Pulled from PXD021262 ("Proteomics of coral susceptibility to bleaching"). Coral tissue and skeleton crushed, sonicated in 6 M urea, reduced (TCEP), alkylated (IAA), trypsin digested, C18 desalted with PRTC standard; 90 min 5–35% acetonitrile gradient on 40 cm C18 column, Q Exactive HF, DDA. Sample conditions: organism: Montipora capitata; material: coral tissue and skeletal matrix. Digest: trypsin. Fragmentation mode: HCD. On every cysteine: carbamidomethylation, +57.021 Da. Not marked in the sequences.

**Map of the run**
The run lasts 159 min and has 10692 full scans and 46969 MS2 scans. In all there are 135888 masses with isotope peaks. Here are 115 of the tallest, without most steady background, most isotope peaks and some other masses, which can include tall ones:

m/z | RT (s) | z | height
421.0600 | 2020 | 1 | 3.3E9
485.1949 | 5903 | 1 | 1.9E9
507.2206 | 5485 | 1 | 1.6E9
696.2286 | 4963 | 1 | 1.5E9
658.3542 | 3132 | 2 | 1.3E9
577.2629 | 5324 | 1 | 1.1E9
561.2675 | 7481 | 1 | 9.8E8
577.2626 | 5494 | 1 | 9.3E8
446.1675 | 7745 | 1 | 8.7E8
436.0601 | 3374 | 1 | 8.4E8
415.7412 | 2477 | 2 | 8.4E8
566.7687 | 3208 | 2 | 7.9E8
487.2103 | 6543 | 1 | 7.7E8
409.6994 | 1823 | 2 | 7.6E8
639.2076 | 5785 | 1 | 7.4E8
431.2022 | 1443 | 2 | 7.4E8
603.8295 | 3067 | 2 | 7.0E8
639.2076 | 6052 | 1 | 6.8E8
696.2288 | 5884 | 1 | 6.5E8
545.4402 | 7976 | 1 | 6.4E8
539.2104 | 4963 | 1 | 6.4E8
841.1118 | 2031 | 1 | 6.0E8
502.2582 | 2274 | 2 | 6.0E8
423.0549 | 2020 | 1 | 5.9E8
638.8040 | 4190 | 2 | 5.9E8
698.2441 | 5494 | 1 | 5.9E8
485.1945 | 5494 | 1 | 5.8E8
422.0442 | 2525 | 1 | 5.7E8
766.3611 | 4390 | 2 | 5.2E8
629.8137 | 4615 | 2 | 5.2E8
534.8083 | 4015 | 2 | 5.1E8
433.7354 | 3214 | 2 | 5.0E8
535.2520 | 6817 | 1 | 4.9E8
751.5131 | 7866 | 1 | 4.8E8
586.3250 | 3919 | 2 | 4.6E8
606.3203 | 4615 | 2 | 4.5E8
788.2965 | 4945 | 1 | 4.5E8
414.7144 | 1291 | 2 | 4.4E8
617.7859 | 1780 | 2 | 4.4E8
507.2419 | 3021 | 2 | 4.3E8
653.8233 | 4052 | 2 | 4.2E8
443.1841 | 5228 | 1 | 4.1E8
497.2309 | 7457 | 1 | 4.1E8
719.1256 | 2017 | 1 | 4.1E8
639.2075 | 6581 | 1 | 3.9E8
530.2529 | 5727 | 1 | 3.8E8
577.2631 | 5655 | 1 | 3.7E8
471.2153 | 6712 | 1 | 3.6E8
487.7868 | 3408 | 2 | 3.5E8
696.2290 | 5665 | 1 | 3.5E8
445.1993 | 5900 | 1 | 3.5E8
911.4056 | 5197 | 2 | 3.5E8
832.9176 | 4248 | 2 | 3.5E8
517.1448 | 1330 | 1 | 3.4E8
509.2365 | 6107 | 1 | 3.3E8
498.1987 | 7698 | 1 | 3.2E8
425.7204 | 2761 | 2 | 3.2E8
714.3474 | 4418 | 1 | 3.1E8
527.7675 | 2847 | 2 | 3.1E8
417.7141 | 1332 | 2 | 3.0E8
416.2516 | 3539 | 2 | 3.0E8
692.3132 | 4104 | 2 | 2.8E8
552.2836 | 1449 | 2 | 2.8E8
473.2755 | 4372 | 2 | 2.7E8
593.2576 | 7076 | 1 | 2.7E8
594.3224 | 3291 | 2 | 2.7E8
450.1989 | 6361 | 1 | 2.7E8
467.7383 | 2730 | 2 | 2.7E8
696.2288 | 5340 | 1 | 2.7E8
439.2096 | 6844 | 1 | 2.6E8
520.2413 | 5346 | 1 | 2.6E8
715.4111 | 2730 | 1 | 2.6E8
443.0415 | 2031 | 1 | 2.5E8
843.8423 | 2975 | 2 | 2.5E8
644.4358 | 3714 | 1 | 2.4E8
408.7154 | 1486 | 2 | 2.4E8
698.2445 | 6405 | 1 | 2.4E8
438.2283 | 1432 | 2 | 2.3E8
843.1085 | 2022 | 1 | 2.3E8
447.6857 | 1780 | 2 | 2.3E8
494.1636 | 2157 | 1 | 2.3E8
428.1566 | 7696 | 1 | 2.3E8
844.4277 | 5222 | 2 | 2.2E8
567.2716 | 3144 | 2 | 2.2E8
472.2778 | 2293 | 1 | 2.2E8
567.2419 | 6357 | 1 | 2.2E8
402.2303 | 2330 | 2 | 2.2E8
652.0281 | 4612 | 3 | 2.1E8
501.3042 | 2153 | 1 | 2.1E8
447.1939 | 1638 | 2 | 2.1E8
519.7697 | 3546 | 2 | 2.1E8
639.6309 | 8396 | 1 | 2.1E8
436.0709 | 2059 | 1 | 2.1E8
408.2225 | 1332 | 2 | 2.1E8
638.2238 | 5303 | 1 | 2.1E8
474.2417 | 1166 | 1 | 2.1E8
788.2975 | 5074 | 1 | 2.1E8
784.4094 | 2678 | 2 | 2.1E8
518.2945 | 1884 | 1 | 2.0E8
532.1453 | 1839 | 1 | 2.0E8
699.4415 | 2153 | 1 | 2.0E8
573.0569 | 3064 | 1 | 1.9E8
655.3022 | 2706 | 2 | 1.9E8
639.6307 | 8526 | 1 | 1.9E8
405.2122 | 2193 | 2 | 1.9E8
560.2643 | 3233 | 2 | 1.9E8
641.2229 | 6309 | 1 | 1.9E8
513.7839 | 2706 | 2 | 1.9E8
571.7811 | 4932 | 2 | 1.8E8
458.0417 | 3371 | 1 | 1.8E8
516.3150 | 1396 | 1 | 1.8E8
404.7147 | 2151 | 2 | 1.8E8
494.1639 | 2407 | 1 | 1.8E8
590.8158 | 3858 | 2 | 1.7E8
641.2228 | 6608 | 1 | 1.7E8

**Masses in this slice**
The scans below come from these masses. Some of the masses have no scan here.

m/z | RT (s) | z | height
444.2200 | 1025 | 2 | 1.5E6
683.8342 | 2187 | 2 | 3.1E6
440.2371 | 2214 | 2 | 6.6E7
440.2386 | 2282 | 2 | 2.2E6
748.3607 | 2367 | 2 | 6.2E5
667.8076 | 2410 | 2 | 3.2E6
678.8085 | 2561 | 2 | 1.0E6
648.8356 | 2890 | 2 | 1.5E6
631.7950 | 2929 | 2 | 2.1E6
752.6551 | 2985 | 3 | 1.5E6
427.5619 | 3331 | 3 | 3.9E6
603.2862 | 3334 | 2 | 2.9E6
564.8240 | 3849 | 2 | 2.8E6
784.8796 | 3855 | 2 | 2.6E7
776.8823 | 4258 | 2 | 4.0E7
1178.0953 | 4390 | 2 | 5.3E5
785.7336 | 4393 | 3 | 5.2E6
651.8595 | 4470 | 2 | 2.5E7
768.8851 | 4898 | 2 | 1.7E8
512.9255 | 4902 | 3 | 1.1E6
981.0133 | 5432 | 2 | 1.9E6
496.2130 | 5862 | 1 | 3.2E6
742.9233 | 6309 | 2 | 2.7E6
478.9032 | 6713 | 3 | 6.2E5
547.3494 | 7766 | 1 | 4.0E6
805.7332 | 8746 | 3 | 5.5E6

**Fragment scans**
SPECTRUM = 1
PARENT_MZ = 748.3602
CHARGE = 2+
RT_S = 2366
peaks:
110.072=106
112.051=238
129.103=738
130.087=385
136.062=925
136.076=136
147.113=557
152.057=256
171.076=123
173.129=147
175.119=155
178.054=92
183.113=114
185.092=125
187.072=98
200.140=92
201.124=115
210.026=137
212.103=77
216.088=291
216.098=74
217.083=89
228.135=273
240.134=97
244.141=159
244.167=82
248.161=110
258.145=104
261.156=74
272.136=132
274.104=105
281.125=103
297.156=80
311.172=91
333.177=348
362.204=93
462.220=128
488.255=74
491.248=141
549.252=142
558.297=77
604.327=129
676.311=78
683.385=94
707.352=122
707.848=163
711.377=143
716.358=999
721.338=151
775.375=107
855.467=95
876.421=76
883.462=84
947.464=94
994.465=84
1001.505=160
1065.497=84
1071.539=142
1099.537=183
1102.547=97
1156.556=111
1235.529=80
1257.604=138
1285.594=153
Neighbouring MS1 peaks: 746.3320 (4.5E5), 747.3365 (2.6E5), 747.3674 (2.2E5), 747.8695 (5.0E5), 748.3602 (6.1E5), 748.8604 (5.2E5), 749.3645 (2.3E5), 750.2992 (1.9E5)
Proposed sequence: RDGTM[+15.9949]VVTASEGEK, 0.95
Peaks accounted for: 129.103 y1-H2O | 130.087 y1-NH3 | 147.113 y1 | 244.141 a2 | 258.145 y2-H2O | 272.136 b2 | 274.104 int DGT | 333.177 y3 | 462.220 y4 | 549.252 y5 | 676.311 b6 | 711.377 b7-CH4SO | 716.358 precursor-CH4SO^2 | 721.338 y7 | 775.375 b7 | 876.421 b8 | 883.462 b9-CH4SO | 947.464 b9 | 1099.537 b11-CH4SO | 1156.556 b12-CH4SO

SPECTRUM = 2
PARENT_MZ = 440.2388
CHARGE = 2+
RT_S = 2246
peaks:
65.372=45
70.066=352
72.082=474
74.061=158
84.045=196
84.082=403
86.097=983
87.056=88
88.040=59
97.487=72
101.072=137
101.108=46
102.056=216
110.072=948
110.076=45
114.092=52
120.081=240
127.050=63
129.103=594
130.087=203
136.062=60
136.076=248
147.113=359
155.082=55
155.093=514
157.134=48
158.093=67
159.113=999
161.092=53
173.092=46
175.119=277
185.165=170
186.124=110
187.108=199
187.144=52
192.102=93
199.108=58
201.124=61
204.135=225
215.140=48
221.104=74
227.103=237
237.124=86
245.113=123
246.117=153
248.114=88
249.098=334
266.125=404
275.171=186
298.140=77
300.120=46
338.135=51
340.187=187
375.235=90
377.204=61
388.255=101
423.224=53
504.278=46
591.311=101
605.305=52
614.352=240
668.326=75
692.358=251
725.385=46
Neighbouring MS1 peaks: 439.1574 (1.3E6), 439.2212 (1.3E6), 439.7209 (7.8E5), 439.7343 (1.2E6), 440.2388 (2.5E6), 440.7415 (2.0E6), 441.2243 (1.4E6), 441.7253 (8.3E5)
Proposed sequence: HQPELAGK, 0.99
Peaks accounted for: 70.066 imm(P) | 84.045 imm(E-H2O) | 84.082 imm(K-NH3) | 86.097 imm(L/I) | 101.072 imm(Q) | 101.108 imm(K) | 102.056 imm(E) | 110.072 imm(H) | 129.103 y1-H2O | 130.087 y1-NH3 | 147.113 y1 | 186.124 y2-H2O | 187.108 y2-NH3 | 204.135 y2 | 248.114 b2-H2O | 249.098 b2-NH3 | 266.125 b2 | 275.171 y3 | 340.187 int PEL | 388.255 y4 | 605.305 b5 | 614.352 y6 | 725.385 y7-NH3

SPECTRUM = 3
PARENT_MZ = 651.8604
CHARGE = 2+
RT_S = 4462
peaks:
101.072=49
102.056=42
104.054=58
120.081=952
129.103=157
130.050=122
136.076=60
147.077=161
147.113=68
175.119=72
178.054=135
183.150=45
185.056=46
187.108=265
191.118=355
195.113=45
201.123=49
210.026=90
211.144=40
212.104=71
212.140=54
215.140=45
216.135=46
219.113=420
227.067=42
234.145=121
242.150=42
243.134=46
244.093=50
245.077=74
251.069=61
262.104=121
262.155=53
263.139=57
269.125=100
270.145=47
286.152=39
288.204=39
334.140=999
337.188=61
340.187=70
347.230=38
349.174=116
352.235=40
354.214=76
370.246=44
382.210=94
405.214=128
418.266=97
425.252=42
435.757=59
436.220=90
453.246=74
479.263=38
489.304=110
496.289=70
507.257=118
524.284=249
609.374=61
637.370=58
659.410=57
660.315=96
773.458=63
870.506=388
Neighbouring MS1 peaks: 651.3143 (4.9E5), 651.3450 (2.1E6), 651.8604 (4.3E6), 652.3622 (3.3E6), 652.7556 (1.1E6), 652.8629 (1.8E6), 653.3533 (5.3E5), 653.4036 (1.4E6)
Proposed sequence: FADVPNGLAAISK, 0.65; or FADVPNGLAALSK, 0.35
I/L variants: identical fragment masses.
Peaks accounted for under the best match: 120.081 imm(F) | 129.103 y1-H2O | 147.113 y1 | 191.118 a2 | 201.123 int IS | 212.104 int PN | 216.135 y2-H2O | 219.113 b2 | 234.145 y2 | 242.150 int GLA | 269.125 int PNG | 334.140 b3 | 347.230 y3 | 382.210 int PNGL | 418.266 y4 | 435.757 y9^2 | 453.246 int PNGLA | 489.304 y5 | 524.284 int PNGLAA | 659.410 y7 | 773.458 y8 | 870.506 y9

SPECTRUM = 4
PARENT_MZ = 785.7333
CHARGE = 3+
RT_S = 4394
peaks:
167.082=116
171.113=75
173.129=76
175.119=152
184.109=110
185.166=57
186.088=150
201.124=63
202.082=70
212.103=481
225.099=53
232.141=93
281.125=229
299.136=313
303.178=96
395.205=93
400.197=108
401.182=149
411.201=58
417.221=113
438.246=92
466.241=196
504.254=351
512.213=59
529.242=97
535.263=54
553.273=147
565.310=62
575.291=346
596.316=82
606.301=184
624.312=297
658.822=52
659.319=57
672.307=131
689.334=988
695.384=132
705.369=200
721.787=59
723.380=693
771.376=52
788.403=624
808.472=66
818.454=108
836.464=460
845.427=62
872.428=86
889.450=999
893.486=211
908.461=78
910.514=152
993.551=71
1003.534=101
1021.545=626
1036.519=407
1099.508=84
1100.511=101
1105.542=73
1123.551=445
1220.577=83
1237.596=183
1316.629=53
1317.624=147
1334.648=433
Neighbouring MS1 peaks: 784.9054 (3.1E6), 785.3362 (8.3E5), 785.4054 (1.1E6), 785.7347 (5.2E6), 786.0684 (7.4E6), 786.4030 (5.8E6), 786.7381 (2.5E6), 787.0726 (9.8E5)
Proposed sequence: GTGLHSAVLGQPNSFTVNASNAGR, 0.99
Peaks accounted for: 171.113 int GL | 173.129 int TV-CO | 175.119 y1 | 184.109 int PN-CO | 186.088 int GQ | 201.124 int TV | 202.082 int NS | 212.103 int PN | 225.099 int HS | 232.141 y2 | 281.125 int PNS-H2O | 299.136 int PNS | 303.178 y3 | 395.205 int GLHS | 400.197 y4-NH3 | 417.221 y4 | 438.246 b10-H2O^2 | 466.241 b5 | 504.254 y5 | 535.263 b6-H2O | 553.273 b6 | 575.291 y6 | 596.316 a7 | 606.301 b7-H2O | 624.312 b7 | 658.822 y13-H2O^2 | 659.319 y13-NH3^2 | 672.307 y7-NH3 | 689.334 y7 | 695.384 a8 | 705.369 b8-H2O | 723.380 b8 | 771.376 y8-NH3 | 788.403 y8 | 808.472 a9 | 818.454 b9-H2O | 836.464 b9 | 872.428 y9-NH3 | 889.450 y9 | 893.486 b10 | 993.551 a11 | 1003.534 b11-H2O | 1021.545 b11 | 1036.519 y10 | 1105.542 y11-H2O | 1123.551 y11 | 1220.577 y12-NH3 | 1237.596 y12 | 1316.629 y13-H2O | 1317.624 y13-NH3 | 1334.648 y13

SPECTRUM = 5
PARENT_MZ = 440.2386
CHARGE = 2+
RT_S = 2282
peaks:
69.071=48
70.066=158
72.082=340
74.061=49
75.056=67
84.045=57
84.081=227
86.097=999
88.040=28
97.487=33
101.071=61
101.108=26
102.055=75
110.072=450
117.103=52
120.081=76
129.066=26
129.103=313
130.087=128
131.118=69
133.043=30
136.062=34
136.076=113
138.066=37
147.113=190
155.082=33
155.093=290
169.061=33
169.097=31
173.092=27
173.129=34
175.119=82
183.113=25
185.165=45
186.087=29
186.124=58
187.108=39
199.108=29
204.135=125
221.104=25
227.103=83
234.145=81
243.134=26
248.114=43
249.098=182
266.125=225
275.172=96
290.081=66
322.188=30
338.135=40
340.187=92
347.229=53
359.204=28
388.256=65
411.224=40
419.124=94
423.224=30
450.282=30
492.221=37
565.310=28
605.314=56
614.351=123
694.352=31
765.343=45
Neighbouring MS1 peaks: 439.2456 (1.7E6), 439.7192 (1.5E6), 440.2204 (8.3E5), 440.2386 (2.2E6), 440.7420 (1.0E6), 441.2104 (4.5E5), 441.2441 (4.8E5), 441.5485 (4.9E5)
Same precursor as scan 2. The peaks in common include that scan's b2, y1, y2, y3, y4 and y6.
Proposed sequence: HQPELAGK, 0.99
Peaks accounted for: 70.066 imm(P) | 84.045 imm(E-H2O) | 84.081 imm(K-NH3) | 86.097 imm(L/I) | 101.071 imm(Q) | 101.108 imm(K) | 102.055 imm(E) | 110.072 imm(H) | 129.066 int AG | 129.103 y1-H2O | 130.087 y1-NH3 | 147.113 y1 | 186.124 y2-H2O | 187.108 y2-NH3 | 199.108 int PE-CO | 204.135 y2 | 227.103 int PE | 243.134 int EL | 248.114 b2-H2O | 249.098 b2-NH3 | 266.125 b2 | 275.172 y3 | 340.187 int PEL | 388.256 y4 | 411.224 int PELA | 492.221 b4 | 614.351 y6

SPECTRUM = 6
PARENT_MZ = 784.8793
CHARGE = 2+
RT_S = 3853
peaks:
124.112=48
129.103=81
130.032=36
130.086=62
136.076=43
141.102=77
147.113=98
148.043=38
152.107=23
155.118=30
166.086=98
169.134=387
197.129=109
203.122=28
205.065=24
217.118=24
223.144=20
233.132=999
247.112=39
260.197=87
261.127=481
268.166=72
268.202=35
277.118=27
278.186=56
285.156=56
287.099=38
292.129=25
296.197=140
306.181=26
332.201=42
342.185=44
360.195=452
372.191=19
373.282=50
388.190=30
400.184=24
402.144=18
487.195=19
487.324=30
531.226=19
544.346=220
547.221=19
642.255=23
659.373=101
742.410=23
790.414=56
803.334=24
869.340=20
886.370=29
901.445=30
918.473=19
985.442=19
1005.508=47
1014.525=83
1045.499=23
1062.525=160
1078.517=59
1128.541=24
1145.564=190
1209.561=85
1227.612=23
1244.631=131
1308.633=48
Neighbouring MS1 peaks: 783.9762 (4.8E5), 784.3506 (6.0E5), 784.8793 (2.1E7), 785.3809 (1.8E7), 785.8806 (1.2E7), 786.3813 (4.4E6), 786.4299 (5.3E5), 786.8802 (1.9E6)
Proposed sequence: M[+15.9949]IVM[+15.9949]GSQMDGNLLK, 0.99
Peaks accounted for: 129.103 y1-H2O | 130.086 y1-NH3 | 147.113 y1 | 197.129 b2-CH4SO | 205.065 int M[+15.9949]G | 233.132 a2 | 247.112 int VM[+15.9949] | 260.197 y2 | 261.127 b2 | 285.156 int GNL | 287.099 int DGN | 296.197 b3-CH4SO | 332.201 a3 | 342.185 b3-H2O | 360.195 b3 | 373.282 y3 | 400.184 int DGNL | 487.324 y4 | 544.346 y5 | 659.373 y6 | 790.414 y7 | 901.445 y8-NH3 | 918.473 y8 | 1005.508 y9 | 1045.499 y10-NH3 | 1062.525 y10 | 1145.564 y11-CH4SO | 1209.561 y11 | 1244.631 y12-CH4SO | 1308.633 y12

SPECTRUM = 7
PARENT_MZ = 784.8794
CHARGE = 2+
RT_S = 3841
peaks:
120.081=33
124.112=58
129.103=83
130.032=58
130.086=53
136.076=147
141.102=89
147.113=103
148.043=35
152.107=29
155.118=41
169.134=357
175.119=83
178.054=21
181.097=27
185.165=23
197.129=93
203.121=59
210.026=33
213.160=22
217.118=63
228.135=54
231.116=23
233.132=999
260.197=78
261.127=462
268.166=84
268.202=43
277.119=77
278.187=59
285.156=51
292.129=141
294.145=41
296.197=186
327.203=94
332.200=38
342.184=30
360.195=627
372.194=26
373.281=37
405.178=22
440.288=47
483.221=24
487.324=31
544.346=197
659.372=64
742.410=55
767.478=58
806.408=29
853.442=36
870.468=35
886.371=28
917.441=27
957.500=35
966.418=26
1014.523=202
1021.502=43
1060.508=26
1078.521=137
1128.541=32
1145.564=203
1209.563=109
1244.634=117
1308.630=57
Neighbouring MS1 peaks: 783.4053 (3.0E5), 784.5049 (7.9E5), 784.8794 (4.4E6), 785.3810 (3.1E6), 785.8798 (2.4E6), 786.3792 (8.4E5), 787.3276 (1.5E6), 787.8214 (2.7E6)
Same precursor as scan 6 and at about the same time. A modification may sit on another residue here, which would move the fragments between the two sites. The peaks in common include scan 6's y1, y2, y3, y4, y5, y6, y11 and y12.
Proposed sequence: M[+15.9949]IVMGSQM[+15.9949]DGNLLK, 0.99
Peaks accounted for: 129.103 y1-H2O | 130.086 y1-NH3 | 147.113 y1 | 185.165 int IV-CO | 197.129 b2-CH4SO | 203.121 int VM-CO | 213.160 int IV | 228.135 int NL | 231.116 int VM | 233.132 a2 | 260.197 y2 | 261.127 b2 | 285.156 int GNL | 296.197 b3-CH4SO | 332.200 a3 | 342.184 b3-H2O | 360.195 b3 | 373.281 y3 | 487.324 y4 | 544.346 y5 | 659.372 y6 | 742.410 y7-CH4SO | 806.408 y7 | 870.468 y8-CH4SO | 917.441 y8-NH3 | 957.500 y9-CH4SO | 1014.523 y10-CH4SO | 1021.502 y9 | 1060.508 y10-H2O | 1078.521 y10 | 1145.564 y11-CH4SO | 1209.563 y11 | 1244.634 y12-CH4SO | 1308.630 y12

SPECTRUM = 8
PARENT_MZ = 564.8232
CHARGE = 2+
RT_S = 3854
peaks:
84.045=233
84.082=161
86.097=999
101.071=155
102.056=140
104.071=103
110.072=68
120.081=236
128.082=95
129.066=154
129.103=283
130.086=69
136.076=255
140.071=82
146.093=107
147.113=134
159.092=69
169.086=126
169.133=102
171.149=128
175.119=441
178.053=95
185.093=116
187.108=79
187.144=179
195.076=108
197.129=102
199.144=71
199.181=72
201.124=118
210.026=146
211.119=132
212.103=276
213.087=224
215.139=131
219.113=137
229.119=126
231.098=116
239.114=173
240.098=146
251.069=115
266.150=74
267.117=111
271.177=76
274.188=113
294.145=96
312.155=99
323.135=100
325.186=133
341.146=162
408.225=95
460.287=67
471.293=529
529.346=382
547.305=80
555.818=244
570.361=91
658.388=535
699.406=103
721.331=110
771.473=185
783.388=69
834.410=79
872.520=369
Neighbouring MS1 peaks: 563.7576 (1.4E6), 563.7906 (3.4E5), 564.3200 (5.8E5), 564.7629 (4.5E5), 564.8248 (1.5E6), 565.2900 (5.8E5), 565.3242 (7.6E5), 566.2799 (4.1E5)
Proposed sequence: ETVVEVPNIK with an M+1 precursor, 0.99
Peaks accounted for: 84.045 imm(E-H2O) | 84.082 imm(K-NH3) | 86.097 imm(L/I) | 102.056 a1 | 129.103 y1-H2O | 130.086 y1-NH3 | 147.113 y1 | 213.087 b2-H2O | 231.098 b2 | 312.155 b3-H2O | 325.186 int PNI | 471.293 y4 | 570.361 y5 | 699.406 y6

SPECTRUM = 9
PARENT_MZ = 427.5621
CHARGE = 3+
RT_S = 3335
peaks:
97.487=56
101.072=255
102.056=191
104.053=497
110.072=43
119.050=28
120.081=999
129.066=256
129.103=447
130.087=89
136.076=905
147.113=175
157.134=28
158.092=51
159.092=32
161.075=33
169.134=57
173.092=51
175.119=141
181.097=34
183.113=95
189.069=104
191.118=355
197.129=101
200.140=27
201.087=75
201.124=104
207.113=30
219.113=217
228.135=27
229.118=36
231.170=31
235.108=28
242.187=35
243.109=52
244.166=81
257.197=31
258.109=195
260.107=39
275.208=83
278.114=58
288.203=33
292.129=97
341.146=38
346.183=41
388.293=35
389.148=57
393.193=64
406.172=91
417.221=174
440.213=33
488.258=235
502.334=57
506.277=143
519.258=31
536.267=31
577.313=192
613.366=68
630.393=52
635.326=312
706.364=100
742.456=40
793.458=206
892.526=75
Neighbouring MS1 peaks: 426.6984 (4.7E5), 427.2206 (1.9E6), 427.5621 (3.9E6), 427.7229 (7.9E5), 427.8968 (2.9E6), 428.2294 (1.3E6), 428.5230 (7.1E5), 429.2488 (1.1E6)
Proposed sequence: MGAEVYQNLKK, 0.99
Peaks accounted for: 101.072 imm(Q) | 102.056 imm(E) | 104.053 imm(M) | 129.103 y1-H2O | 130.087 y1-NH3 | 136.076 imm(Y) | 147.113 y1 | 161.075 a2 | 189.069 b2 | 257.197 y2-H2O | 258.109 int GAE | 260.107 b3 | 275.208 y2 | 388.293 y3 | 389.148 b4 | 406.172 int YQN | 502.334 y4 | 519.258 int YQNL | 613.366 y5-NH3 | 630.393 y5 | 793.458 y6 | 892.526 y7

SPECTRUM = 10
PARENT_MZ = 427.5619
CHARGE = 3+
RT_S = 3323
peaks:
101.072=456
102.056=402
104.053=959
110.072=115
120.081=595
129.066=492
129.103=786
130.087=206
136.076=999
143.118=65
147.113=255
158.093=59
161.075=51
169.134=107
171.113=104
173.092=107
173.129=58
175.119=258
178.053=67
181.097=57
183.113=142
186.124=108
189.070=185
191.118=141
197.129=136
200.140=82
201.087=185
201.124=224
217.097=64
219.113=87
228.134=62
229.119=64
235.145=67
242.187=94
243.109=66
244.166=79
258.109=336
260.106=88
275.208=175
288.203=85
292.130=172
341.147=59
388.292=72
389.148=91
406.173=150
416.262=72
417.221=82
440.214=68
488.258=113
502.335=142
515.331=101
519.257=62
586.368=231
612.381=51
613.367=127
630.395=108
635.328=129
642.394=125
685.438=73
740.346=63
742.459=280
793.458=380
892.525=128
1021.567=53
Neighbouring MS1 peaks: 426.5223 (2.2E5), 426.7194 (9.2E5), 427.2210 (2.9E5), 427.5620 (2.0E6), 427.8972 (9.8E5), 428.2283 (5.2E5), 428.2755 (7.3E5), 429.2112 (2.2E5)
Same precursor as scan 9 and at about the same time. Recurring here: scan 9's b4, y1, y2, y3, y4, y5, y6 and y7.
Proposed sequence: MGAEVYQNLKK, 0.99
Peaks accounted for: 101.072 imm(Q) | 102.056 imm(E) | 104.053 imm(M) | 129.103 y1-H2O | 130.087 y1-NH3 | 136.076 imm(Y) | 147.113 y1 | 161.075 a2 | 189.070 b2 | 258.109 int GAE | 260.106 b3 | 275.208 y2 | 388.292 y3 | 389.148 b4 | 406.173 int YQN | 502.335 y4 | 519.257 int YQNL | 613.367 y5-NH3 | 630.395 y5 | 793.458 y6 | 892.525 y7 | 1021.567 y8

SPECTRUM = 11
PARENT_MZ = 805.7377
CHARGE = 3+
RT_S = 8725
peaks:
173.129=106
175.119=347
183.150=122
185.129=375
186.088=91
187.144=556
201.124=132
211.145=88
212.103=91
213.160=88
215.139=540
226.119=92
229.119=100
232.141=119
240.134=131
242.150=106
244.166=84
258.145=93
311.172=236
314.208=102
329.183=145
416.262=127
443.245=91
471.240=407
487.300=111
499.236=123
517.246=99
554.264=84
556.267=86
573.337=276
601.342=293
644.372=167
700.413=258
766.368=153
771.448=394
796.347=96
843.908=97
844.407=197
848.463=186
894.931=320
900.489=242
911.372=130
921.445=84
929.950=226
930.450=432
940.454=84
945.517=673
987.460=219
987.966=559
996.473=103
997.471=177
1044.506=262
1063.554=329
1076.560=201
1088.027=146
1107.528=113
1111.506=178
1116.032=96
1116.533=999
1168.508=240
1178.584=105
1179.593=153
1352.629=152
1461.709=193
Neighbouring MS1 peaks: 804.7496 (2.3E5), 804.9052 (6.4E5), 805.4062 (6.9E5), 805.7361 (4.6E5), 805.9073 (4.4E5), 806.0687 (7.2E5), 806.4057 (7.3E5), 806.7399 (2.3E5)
Proposed sequence: unidentified

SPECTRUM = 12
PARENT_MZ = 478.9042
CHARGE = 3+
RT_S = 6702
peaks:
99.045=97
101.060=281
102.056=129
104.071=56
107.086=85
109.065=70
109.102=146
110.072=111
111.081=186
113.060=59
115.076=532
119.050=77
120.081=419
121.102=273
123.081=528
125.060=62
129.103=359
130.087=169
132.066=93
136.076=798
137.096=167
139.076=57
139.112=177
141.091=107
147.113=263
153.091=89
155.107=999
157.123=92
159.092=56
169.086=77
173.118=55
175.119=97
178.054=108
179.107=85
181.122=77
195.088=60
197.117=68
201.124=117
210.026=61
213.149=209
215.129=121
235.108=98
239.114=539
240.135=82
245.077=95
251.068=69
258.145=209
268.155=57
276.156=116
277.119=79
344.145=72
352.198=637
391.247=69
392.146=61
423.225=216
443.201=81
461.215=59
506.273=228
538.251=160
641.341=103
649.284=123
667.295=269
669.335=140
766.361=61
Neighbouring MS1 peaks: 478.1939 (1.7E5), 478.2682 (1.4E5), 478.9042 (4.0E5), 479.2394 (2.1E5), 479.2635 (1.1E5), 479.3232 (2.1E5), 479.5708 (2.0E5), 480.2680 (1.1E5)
Proposed sequence: unidentified

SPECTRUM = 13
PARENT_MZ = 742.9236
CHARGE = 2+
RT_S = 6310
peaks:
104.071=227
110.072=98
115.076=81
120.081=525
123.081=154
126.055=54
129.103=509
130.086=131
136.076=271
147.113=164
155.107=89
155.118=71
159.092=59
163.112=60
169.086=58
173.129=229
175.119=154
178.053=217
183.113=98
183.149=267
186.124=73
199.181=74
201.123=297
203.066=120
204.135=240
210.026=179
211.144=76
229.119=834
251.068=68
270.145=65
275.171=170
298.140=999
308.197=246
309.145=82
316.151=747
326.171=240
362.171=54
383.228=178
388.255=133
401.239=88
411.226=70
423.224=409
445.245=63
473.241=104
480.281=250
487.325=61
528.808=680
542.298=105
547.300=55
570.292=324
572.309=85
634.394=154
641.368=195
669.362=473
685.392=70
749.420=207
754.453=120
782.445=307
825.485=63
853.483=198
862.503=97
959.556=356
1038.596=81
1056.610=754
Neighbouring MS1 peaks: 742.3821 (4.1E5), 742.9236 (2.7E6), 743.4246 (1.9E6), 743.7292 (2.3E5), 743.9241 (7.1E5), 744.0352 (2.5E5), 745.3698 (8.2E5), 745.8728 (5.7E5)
Proposed sequence: IDSLPPIDFVLAGK, 0.99
Peaks accounted for: 120.081 imm(F) | 129.103 y1-H2O | 130.086 y1-NH3 | 147.113 y1 | 183.149 int LP-CO | 186.124 y2-H2O | 201.123 a2 | 203.066 int DS | 204.135 y2 | 211.144 int LP | 229.119 b2 | 275.171 y3 | 298.140 b3-H2O | 308.197 int LPP | 316.151 b3 | 326.171 int PID | 362.171 int DFV | 388.255 y4 | 411.226 b4-H2O | 423.224 int PPID | 473.241 int PIDF | 480.281 y9^2 | 487.325 y5 | 528.808 y10^2 | 570.292 int PPIDF | 572.309 int PIDFV | 634.394 y6 | 669.362 int PPIDFV | 685.392 int PIDFVL | 749.420 y7 | 862.503 y8 | 959.556 y9 | 1038.596 y10-H2O | 1056.610 y10

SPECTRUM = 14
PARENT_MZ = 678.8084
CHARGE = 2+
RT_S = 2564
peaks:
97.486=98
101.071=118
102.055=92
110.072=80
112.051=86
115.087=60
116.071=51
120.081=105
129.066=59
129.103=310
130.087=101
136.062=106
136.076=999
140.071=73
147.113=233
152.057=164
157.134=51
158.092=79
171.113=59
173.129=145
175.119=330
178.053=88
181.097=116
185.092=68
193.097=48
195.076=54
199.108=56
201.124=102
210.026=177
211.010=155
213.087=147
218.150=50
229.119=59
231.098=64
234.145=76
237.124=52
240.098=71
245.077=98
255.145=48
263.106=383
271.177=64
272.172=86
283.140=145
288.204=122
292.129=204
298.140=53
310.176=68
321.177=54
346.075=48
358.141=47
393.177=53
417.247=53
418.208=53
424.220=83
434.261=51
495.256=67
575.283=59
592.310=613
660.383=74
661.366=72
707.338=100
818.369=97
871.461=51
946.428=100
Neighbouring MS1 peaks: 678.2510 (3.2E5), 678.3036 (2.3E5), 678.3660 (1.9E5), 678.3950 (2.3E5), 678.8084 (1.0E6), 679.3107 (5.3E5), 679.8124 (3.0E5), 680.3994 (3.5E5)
Proposed sequence: ETYQQDPANYK, 0.99
Peaks accounted for: 101.071 imm(Q) | 102.055 a1 | 129.103 y1-H2O | 130.087 y1-NH3 | 136.076 imm(Y) | 147.113 y1 | 213.087 b2-H2O | 231.098 b2 | 283.140 int PAN | 310.176 y2 | 393.177 int TYQ | 424.220 y3 | 495.256 y4 | 575.283 y5-NH3 | 592.310 y5 | 707.338 y6 | 818.369 y7-NH3 | 946.428 y8-NH3

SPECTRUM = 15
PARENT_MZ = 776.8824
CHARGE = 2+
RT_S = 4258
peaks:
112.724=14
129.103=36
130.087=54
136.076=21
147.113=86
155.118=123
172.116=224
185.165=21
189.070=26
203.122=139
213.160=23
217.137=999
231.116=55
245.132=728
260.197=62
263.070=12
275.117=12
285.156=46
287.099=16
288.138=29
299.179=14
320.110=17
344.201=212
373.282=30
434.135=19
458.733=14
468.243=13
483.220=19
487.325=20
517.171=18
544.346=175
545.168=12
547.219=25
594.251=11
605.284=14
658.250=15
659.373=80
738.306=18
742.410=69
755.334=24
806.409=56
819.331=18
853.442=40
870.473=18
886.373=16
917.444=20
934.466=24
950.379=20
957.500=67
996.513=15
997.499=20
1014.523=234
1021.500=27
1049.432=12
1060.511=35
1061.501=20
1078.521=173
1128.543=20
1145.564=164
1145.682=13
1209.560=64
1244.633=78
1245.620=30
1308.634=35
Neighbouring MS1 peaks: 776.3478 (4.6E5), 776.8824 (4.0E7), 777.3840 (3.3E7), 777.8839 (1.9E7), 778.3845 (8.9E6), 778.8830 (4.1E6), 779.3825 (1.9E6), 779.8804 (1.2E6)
Against scan 6, the neutral mass is about 15.99 Da lighter. The peaks in common include scan 6's y1, y2, y3, y4, y5, y6, y11 and y12. Moved by the same mass: that scan's b2 to 245.132, b3 to 344.201.
Proposed sequence: MIVMGSQM[+15.9949]DGNLLK, 0.99
Peaks accounted for: 129.103 y1-H2O | 130.087 y1-NH3 | 147.113 y1 | 185.165 int IV-CO | 189.070 int MG | 203.122 int VM-CO | 213.160 int IV | 217.137 a2 | 231.116 int VM | 245.132 b2 | 260.197 y2 | 263.070 int M[+15.9949]D | 285.156 int GNL | 287.099 int DGN | 288.138 int VMG | 344.201 b3 | 373.282 y3 | 434.135 int M[+15.9949]DGN | 458.733 y8-H2O^2 | 487.325 y4 | 544.346 y5 | 605.284 y11^2 | 659.373 y6 | 742.410 y7-CH4SO | 806.409 y7 | 870.473 y8-CH4SO | 917.444 y8-NH3 | 934.466 y8 | 957.500 y9-CH4SO | 1014.523 y10-CH4SO | 1021.500 y9 | 1060.511 y10-H2O | 1061.501 y10-NH3 | 1078.521 y10 | 1145.564 y11-CH4SO | 1209.560 y11 | 1244.633 y12-CH4SO | 1308.634 y12

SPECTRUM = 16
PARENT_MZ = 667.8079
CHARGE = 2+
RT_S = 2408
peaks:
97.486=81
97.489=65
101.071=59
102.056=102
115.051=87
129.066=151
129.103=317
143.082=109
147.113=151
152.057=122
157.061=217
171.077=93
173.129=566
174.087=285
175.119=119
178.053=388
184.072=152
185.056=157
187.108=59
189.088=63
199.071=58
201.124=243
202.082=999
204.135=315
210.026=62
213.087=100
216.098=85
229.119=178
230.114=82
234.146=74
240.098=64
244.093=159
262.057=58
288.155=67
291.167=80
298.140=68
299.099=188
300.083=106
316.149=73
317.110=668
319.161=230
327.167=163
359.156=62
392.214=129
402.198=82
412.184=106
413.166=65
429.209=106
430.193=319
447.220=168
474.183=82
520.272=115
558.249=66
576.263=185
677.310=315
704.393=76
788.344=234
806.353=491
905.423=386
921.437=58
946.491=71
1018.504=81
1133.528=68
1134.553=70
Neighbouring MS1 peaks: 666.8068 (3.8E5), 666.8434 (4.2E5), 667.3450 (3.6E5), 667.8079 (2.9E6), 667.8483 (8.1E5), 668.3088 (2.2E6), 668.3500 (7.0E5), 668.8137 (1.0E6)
Proposed sequence: NSDLVETEQDGK, 0.99
Peaks accounted for: 101.071 imm(Q) | 102.056 imm(E) | 129.103 y1-H2O | 147.113 y1 | 174.087 a2 | 184.072 b2-H2O | 185.056 b2-NH3 | 187.108 y2-NH3 | 201.124 int DL-CO | 202.082 b2 | 204.135 y2 | 216.098 int QD-CO | 229.119 int DL | 244.093 int QD | 298.140 int SDL-H2O | 299.099 b3-H2O | 300.083 b3-NH3 | 316.149 int SDL | 317.110 b3 | 319.161 y3 | 359.156 int TEQ | 402.198 a4 | 412.184 b4-H2O | 413.166 b4-NH3 | 429.209 y4-H2O | 430.193 b4 | 447.220 y4 | 474.183 int TEQD | 558.249 y5-H2O | 576.263 y5 | 677.310 y6 | 788.344 y7-H2O | 806.353 y7 | 905.423 y8 | 1018.504 y9 | 1133.528 y10

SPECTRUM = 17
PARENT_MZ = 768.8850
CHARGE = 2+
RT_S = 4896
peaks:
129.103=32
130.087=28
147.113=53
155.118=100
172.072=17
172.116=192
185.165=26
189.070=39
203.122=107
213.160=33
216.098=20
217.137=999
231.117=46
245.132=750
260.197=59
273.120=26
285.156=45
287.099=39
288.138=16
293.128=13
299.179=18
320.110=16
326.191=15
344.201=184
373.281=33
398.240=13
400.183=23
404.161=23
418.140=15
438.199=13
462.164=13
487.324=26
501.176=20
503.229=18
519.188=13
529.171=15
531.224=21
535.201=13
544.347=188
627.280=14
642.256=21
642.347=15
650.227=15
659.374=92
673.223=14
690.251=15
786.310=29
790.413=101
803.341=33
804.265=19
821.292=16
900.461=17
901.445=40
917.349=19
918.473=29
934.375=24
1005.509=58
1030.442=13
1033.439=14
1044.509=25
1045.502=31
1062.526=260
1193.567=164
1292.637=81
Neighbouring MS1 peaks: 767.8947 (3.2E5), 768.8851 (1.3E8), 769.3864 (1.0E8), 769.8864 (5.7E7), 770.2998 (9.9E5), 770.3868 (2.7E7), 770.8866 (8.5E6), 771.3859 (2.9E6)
Against scan 15, this peptide measures about 15.99 Da lighter. Recurring here: that scan's b2, b3, y1, y2, y3, y4, y5 and y6. Shifted by that mass: that scan's y7 to 790.413, y8 to 918.473, y9 to 1005.509, y10 to 1062.526, y11 to 1193.567.
Proposed sequence: MIVMGSQMDGNLLK, 0.99
Peaks accounted for: 129.103 y1-H2O | 130.087 y1-NH3 | 147.113 y1 | 172.072 int GN | 185.165 int IV-CO | 189.070 int MG | 203.122 int VM-CO | 213.160 int IV | 216.098 int SQ | 217.137 a2 | 231.117 int VM | 245.132 b2 | 260.197 y2 | 273.120 int GSQ | 285.156 int GNL | 287.099 int DGN | 288.138 int VMG | 326.191 b3-H2O | 344.201 b3 | 373.281 y3 | 398.240 int GNLL | 400.183 int DGNL | 404.161 int MGSQ | 418.140 int MDGN | 462.164 int SQMD | 487.324 y4 | 544.347 y5 | 642.347 y6-NH3 | 659.374 y6 | 790.413 y7 | 900.461 y8-H2O | 901.445 y8-NH3 | 918.473 y8 | 1005.509 y9 | 1044.509 y10-H2O | 1045.502 y10-NH3 | 1062.526 y10 | 1193.567 y11 | 1292.637 y12

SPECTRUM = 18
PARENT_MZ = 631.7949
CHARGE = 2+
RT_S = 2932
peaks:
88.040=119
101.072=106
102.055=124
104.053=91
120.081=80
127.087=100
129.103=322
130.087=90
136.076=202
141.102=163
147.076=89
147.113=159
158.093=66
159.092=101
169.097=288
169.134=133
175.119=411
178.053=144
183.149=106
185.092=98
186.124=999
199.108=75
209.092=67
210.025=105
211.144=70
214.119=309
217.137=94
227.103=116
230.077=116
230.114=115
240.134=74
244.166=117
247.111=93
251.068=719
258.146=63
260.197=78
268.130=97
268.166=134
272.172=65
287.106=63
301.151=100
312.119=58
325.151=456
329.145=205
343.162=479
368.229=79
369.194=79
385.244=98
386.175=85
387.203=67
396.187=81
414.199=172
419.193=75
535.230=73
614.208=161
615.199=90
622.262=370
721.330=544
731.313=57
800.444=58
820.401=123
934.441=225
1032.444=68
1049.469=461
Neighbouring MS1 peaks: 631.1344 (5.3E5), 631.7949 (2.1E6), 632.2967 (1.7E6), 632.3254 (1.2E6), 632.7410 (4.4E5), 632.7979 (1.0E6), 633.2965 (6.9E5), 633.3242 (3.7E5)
Proposed sequence: NVDNVVSCAER, 0.99
Peaks accounted for: 88.040 imm(D) | 102.055 imm(E) | 158.093 y1-NH3 | 175.119 y1 | 186.124 a2 | 214.119 b2 | 301.151 a3 | 312.119 b3-NH3 | 329.145 b3 | 535.230 y4 | 622.262 y5 | 721.330 y6 | 820.401 y7 | 934.441 y8 | 1032.444 y9-NH3 | 1049.469 y9

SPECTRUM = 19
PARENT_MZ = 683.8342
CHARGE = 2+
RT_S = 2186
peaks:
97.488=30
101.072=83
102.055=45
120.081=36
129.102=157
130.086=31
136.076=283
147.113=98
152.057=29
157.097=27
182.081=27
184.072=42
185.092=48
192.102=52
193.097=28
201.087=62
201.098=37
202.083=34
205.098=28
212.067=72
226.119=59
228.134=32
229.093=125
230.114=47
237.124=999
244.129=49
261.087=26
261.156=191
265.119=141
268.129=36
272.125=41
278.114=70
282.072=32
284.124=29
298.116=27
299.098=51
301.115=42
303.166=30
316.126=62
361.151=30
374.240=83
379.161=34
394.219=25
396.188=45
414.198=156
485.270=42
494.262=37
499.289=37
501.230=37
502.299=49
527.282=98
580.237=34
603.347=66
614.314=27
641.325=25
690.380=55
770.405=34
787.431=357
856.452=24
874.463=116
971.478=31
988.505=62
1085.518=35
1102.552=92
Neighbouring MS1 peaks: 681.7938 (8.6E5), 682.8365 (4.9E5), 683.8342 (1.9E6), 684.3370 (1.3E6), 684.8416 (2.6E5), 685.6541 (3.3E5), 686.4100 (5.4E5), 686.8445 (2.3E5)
Proposed sequence: TYNNSPSTQINK, 0.99
Peaks accounted for: 101.072 imm(Q) | 129.102 y1-H2O | 130.086 y1-NH3 | 136.076 imm(Y) | 147.113 y1 | 157.097 int SP-CO | 184.072 int NS-H2O | 185.092 int SP | 201.098 int NN-CO | 202.083 int NS | 228.134 int IN | 229.093 int NN | 230.114 int TQ | 237.124 a2 | 244.129 y2-NH3 | 261.156 y2 | 265.119 b2 | 272.125 int SPS | 278.114 int YN | 298.116 int NNS-H2O | 316.126 int NNS | 361.151 b3-H2O | 374.240 y3 | 379.161 b3 | 394.219 y7^2 | 414.198 int PSTQ | 485.270 y4-NH3 | 502.299 y4 | 527.282 int PSTQI | 580.237 b5 | 603.347 y5 | 641.325 int PSTQIN | 690.380 y6 | 770.405 y7-NH3 | 787.431 y7 | 856.452 y8-H2O | 874.463 y8 | 971.478 y9-NH3 | 988.505 y9 | 1085.518 y10-NH3 | 1102.552 y10

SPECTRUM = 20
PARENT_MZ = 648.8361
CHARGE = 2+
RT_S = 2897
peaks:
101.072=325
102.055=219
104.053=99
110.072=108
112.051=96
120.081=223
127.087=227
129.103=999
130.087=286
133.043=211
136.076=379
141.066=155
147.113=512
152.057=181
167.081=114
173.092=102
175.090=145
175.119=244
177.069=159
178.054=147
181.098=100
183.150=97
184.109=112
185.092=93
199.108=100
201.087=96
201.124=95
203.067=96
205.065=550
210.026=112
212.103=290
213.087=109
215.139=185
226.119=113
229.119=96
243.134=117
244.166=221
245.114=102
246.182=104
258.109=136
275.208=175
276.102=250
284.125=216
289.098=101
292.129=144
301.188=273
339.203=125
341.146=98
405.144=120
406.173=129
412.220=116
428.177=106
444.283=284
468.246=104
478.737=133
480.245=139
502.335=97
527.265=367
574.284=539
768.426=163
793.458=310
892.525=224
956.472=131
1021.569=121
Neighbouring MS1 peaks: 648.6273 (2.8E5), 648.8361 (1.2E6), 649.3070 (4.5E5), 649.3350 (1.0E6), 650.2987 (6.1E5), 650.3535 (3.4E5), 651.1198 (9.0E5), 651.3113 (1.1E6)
Compared with scan 9, the neutral mass is about 15.99 Da heavier. Recurring here: scan 9's y1, y2, y4, y6 and y7. Moved by the same mass: scan 9's b2 to 205.065, b3 to 276.102, b4 to 405.144.
Proposed sequence: M[+15.9949]GAEVYQNLKK, 0.99
Peaks accounted for: 101.072 imm(Q) | 102.055 imm(E) | 104.053 imm(M) | 129.103 y1-H2O | 130.087 y1-NH3 | 136.076 imm(Y) | 141.066 b2-CH4SO | 147.113 y1 | 177.069 a2 | 205.065 b2 | 212.103 b3-CH4SO | 258.109 int GAE | 275.208 y2 | 276.102 b3 | 341.146 b4-CH4SO | 405.144 b4 | 406.173 int YQN | 502.335 y4 | 793.458 y6 | 892.525 y7 | 1021.569 y8

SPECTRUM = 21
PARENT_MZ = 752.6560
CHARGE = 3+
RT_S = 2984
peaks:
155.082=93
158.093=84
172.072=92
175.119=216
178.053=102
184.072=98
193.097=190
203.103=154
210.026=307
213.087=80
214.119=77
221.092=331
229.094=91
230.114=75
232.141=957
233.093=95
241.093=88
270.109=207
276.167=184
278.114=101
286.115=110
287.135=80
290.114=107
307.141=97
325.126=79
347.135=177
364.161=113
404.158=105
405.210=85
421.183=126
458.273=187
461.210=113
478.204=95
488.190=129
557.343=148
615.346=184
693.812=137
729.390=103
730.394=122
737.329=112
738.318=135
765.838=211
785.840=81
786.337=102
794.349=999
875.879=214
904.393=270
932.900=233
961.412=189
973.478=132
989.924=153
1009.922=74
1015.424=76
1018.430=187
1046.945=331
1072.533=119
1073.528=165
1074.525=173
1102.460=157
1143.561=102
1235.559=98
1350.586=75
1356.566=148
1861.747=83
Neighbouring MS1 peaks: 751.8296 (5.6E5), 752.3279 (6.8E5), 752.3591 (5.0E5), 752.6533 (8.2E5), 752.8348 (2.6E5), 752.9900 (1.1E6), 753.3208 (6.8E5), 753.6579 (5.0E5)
Proposed sequence: YGGGGGGYGGGGRSGGYNSYGGEGR, 0.99
Peaks accounted for: 158.093 y1-NH3 | 172.072 int GGG | 175.119 y1 | 193.097 a2 | 221.092 b2 | 229.094 int GGGG | 232.141 y2 | 278.114 b3 | 488.190 b7-H2O | 737.329 y15^2 | 765.838 y16^2 | 785.840 y17-NH3^2 | 786.337 y17-NH3^2 M+1 | 794.349 y17^2 | 875.879 y18^2 | 904.393 y19^2 | 932.900 y20^2 | 961.412 y21^2 | 989.924 y22^2 | 1009.922 y23-NH3^2 | 1018.430 y23^2 | 1046.945 y24^2

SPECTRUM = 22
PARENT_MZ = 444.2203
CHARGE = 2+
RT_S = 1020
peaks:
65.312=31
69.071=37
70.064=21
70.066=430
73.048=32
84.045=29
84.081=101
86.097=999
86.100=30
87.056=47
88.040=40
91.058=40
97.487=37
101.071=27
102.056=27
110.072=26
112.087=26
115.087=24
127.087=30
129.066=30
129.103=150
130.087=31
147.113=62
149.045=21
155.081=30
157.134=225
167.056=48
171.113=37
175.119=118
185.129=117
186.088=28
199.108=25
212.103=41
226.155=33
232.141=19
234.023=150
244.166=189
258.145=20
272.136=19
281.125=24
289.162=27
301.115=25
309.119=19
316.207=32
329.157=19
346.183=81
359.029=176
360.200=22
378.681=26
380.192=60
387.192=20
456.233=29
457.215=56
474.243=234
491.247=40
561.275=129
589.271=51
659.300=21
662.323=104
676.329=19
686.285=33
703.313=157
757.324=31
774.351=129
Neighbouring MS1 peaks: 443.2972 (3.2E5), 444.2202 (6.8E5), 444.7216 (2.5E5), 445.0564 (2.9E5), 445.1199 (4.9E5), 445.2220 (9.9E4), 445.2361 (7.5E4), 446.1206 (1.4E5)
Proposed sequence: IANDQGNR, 0.99
Peaks accounted for: 84.045 imm(Q-NH3) | 86.097 imm(L/I) | 87.056 imm(N) | 88.040 imm(D) | 101.071 imm(Q) | 112.087 imm(R-NH3) | 157.134 a2 | 175.119 y1 | 185.129 b2 | 186.088 int AN | 272.136 y2-NH3 | 289.162 y2 | 301.115 int AND | 329.157 y3-NH3 | 346.183 y3 | 456.233 y4-H2O | 457.215 y4-NH3 | 474.243 y4 | 589.271 y5 | 686.285 y6-NH3 | 703.313 y6 | 757.324 y7-NH3 | 774.351 y7

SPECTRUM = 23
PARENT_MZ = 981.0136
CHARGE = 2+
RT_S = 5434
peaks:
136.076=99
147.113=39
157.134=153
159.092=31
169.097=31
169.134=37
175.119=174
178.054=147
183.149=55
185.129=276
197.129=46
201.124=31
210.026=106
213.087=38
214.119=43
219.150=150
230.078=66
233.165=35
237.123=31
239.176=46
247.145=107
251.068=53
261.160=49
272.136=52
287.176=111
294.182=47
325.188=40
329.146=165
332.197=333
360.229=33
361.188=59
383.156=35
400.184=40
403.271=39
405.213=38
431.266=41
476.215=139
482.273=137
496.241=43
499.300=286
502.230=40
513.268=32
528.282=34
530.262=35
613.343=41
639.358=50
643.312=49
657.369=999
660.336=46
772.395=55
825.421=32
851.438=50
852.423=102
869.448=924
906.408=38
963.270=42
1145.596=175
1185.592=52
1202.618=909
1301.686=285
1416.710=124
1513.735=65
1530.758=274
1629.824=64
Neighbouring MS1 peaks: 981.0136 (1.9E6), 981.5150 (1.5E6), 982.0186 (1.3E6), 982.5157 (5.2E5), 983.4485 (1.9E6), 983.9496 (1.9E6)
Proposed sequence: ALFVNDVGYLPDGTPLNR, 0.50; or AIFVNDVGYLPDGTPLNR, 0.50
I/L variants: identical fragment masses.
Peaks accounted for under the best match: 136.076 imm(Y) | 157.134 a2 | 175.119 y1 | 185.129 b2 | 213.087 int PD | 214.119 int VN | 219.150 int FV-CO | 230.078 int ND | 233.165 int LF-CO | 247.145 int FV | 261.160 int LF | 272.136 y2-NH3 | 325.188 int PLN | 329.146 int VND | 332.197 b3 | 360.229 int LFV | 361.188 int FVN | 403.271 a4 | 431.266 b4 | 476.215 int FVND | 482.273 y4-NH3 | 499.300 y4 | 528.282 b5-NH3 | 639.358 y6-H2O | 643.312 b6-NH3 | 657.369 y6 | 660.336 b6 | 772.395 y7 | 851.438 y8-H2O | 852.423 y8-NH3 | 869.448 y8 | 1145.596 y10 | 1185.592 y11-NH3 | 1202.618 y11 | 1301.686 y12 | 1416.710 y13 | 1513.735 y14-NH3 | 1530.758 y14 | 1629.824 y15

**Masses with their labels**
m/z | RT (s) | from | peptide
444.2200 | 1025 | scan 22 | IANDQGNR
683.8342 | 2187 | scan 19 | TYNNSPSTQINK
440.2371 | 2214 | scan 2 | HQPELAGK
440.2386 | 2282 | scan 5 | HQPELAGK
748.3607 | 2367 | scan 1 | RDGTM[+15.9949]VVTASEGEK
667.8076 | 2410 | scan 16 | NSDLVETEQDGK
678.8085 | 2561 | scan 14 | ETYQQDPANYK
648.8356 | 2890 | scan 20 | M[+15.9949]GAEVYQNLKK
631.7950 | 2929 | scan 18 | NVDNVVSCAER
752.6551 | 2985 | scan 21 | YGGGGGGYGGGGRSGGYNSYGGEGR
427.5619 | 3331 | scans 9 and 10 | MGAEVYQNLKK
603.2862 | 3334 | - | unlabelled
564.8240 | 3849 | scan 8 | ETVVEVPNIK with an M+1 precursor
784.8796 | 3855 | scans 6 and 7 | M[+15.9949]IVM[+15.9949]GSQMDGNLLK
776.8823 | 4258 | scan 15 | MIVMGSQM[+15.9949]DGNLLK
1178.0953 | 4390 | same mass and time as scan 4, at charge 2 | GTGLHSAVLGQPNSFTVNASNAGR
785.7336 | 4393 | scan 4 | GTGLHSAVLGQPNSFTVNASNAGR
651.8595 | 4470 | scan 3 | FADVPNGLAAISK (I or L uncertain)
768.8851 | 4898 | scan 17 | MIVMGSQMDGNLLK
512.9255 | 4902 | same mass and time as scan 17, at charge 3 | MIVMGSQMDGNLLK
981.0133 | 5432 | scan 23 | ALFVNDVGYLPDGTPLNR (I or L uncertain)
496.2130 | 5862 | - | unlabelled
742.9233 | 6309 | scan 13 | IDSLPPIDFVLAGK
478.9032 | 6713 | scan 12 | unlabelled
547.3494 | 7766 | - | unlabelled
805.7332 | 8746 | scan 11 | unlabelled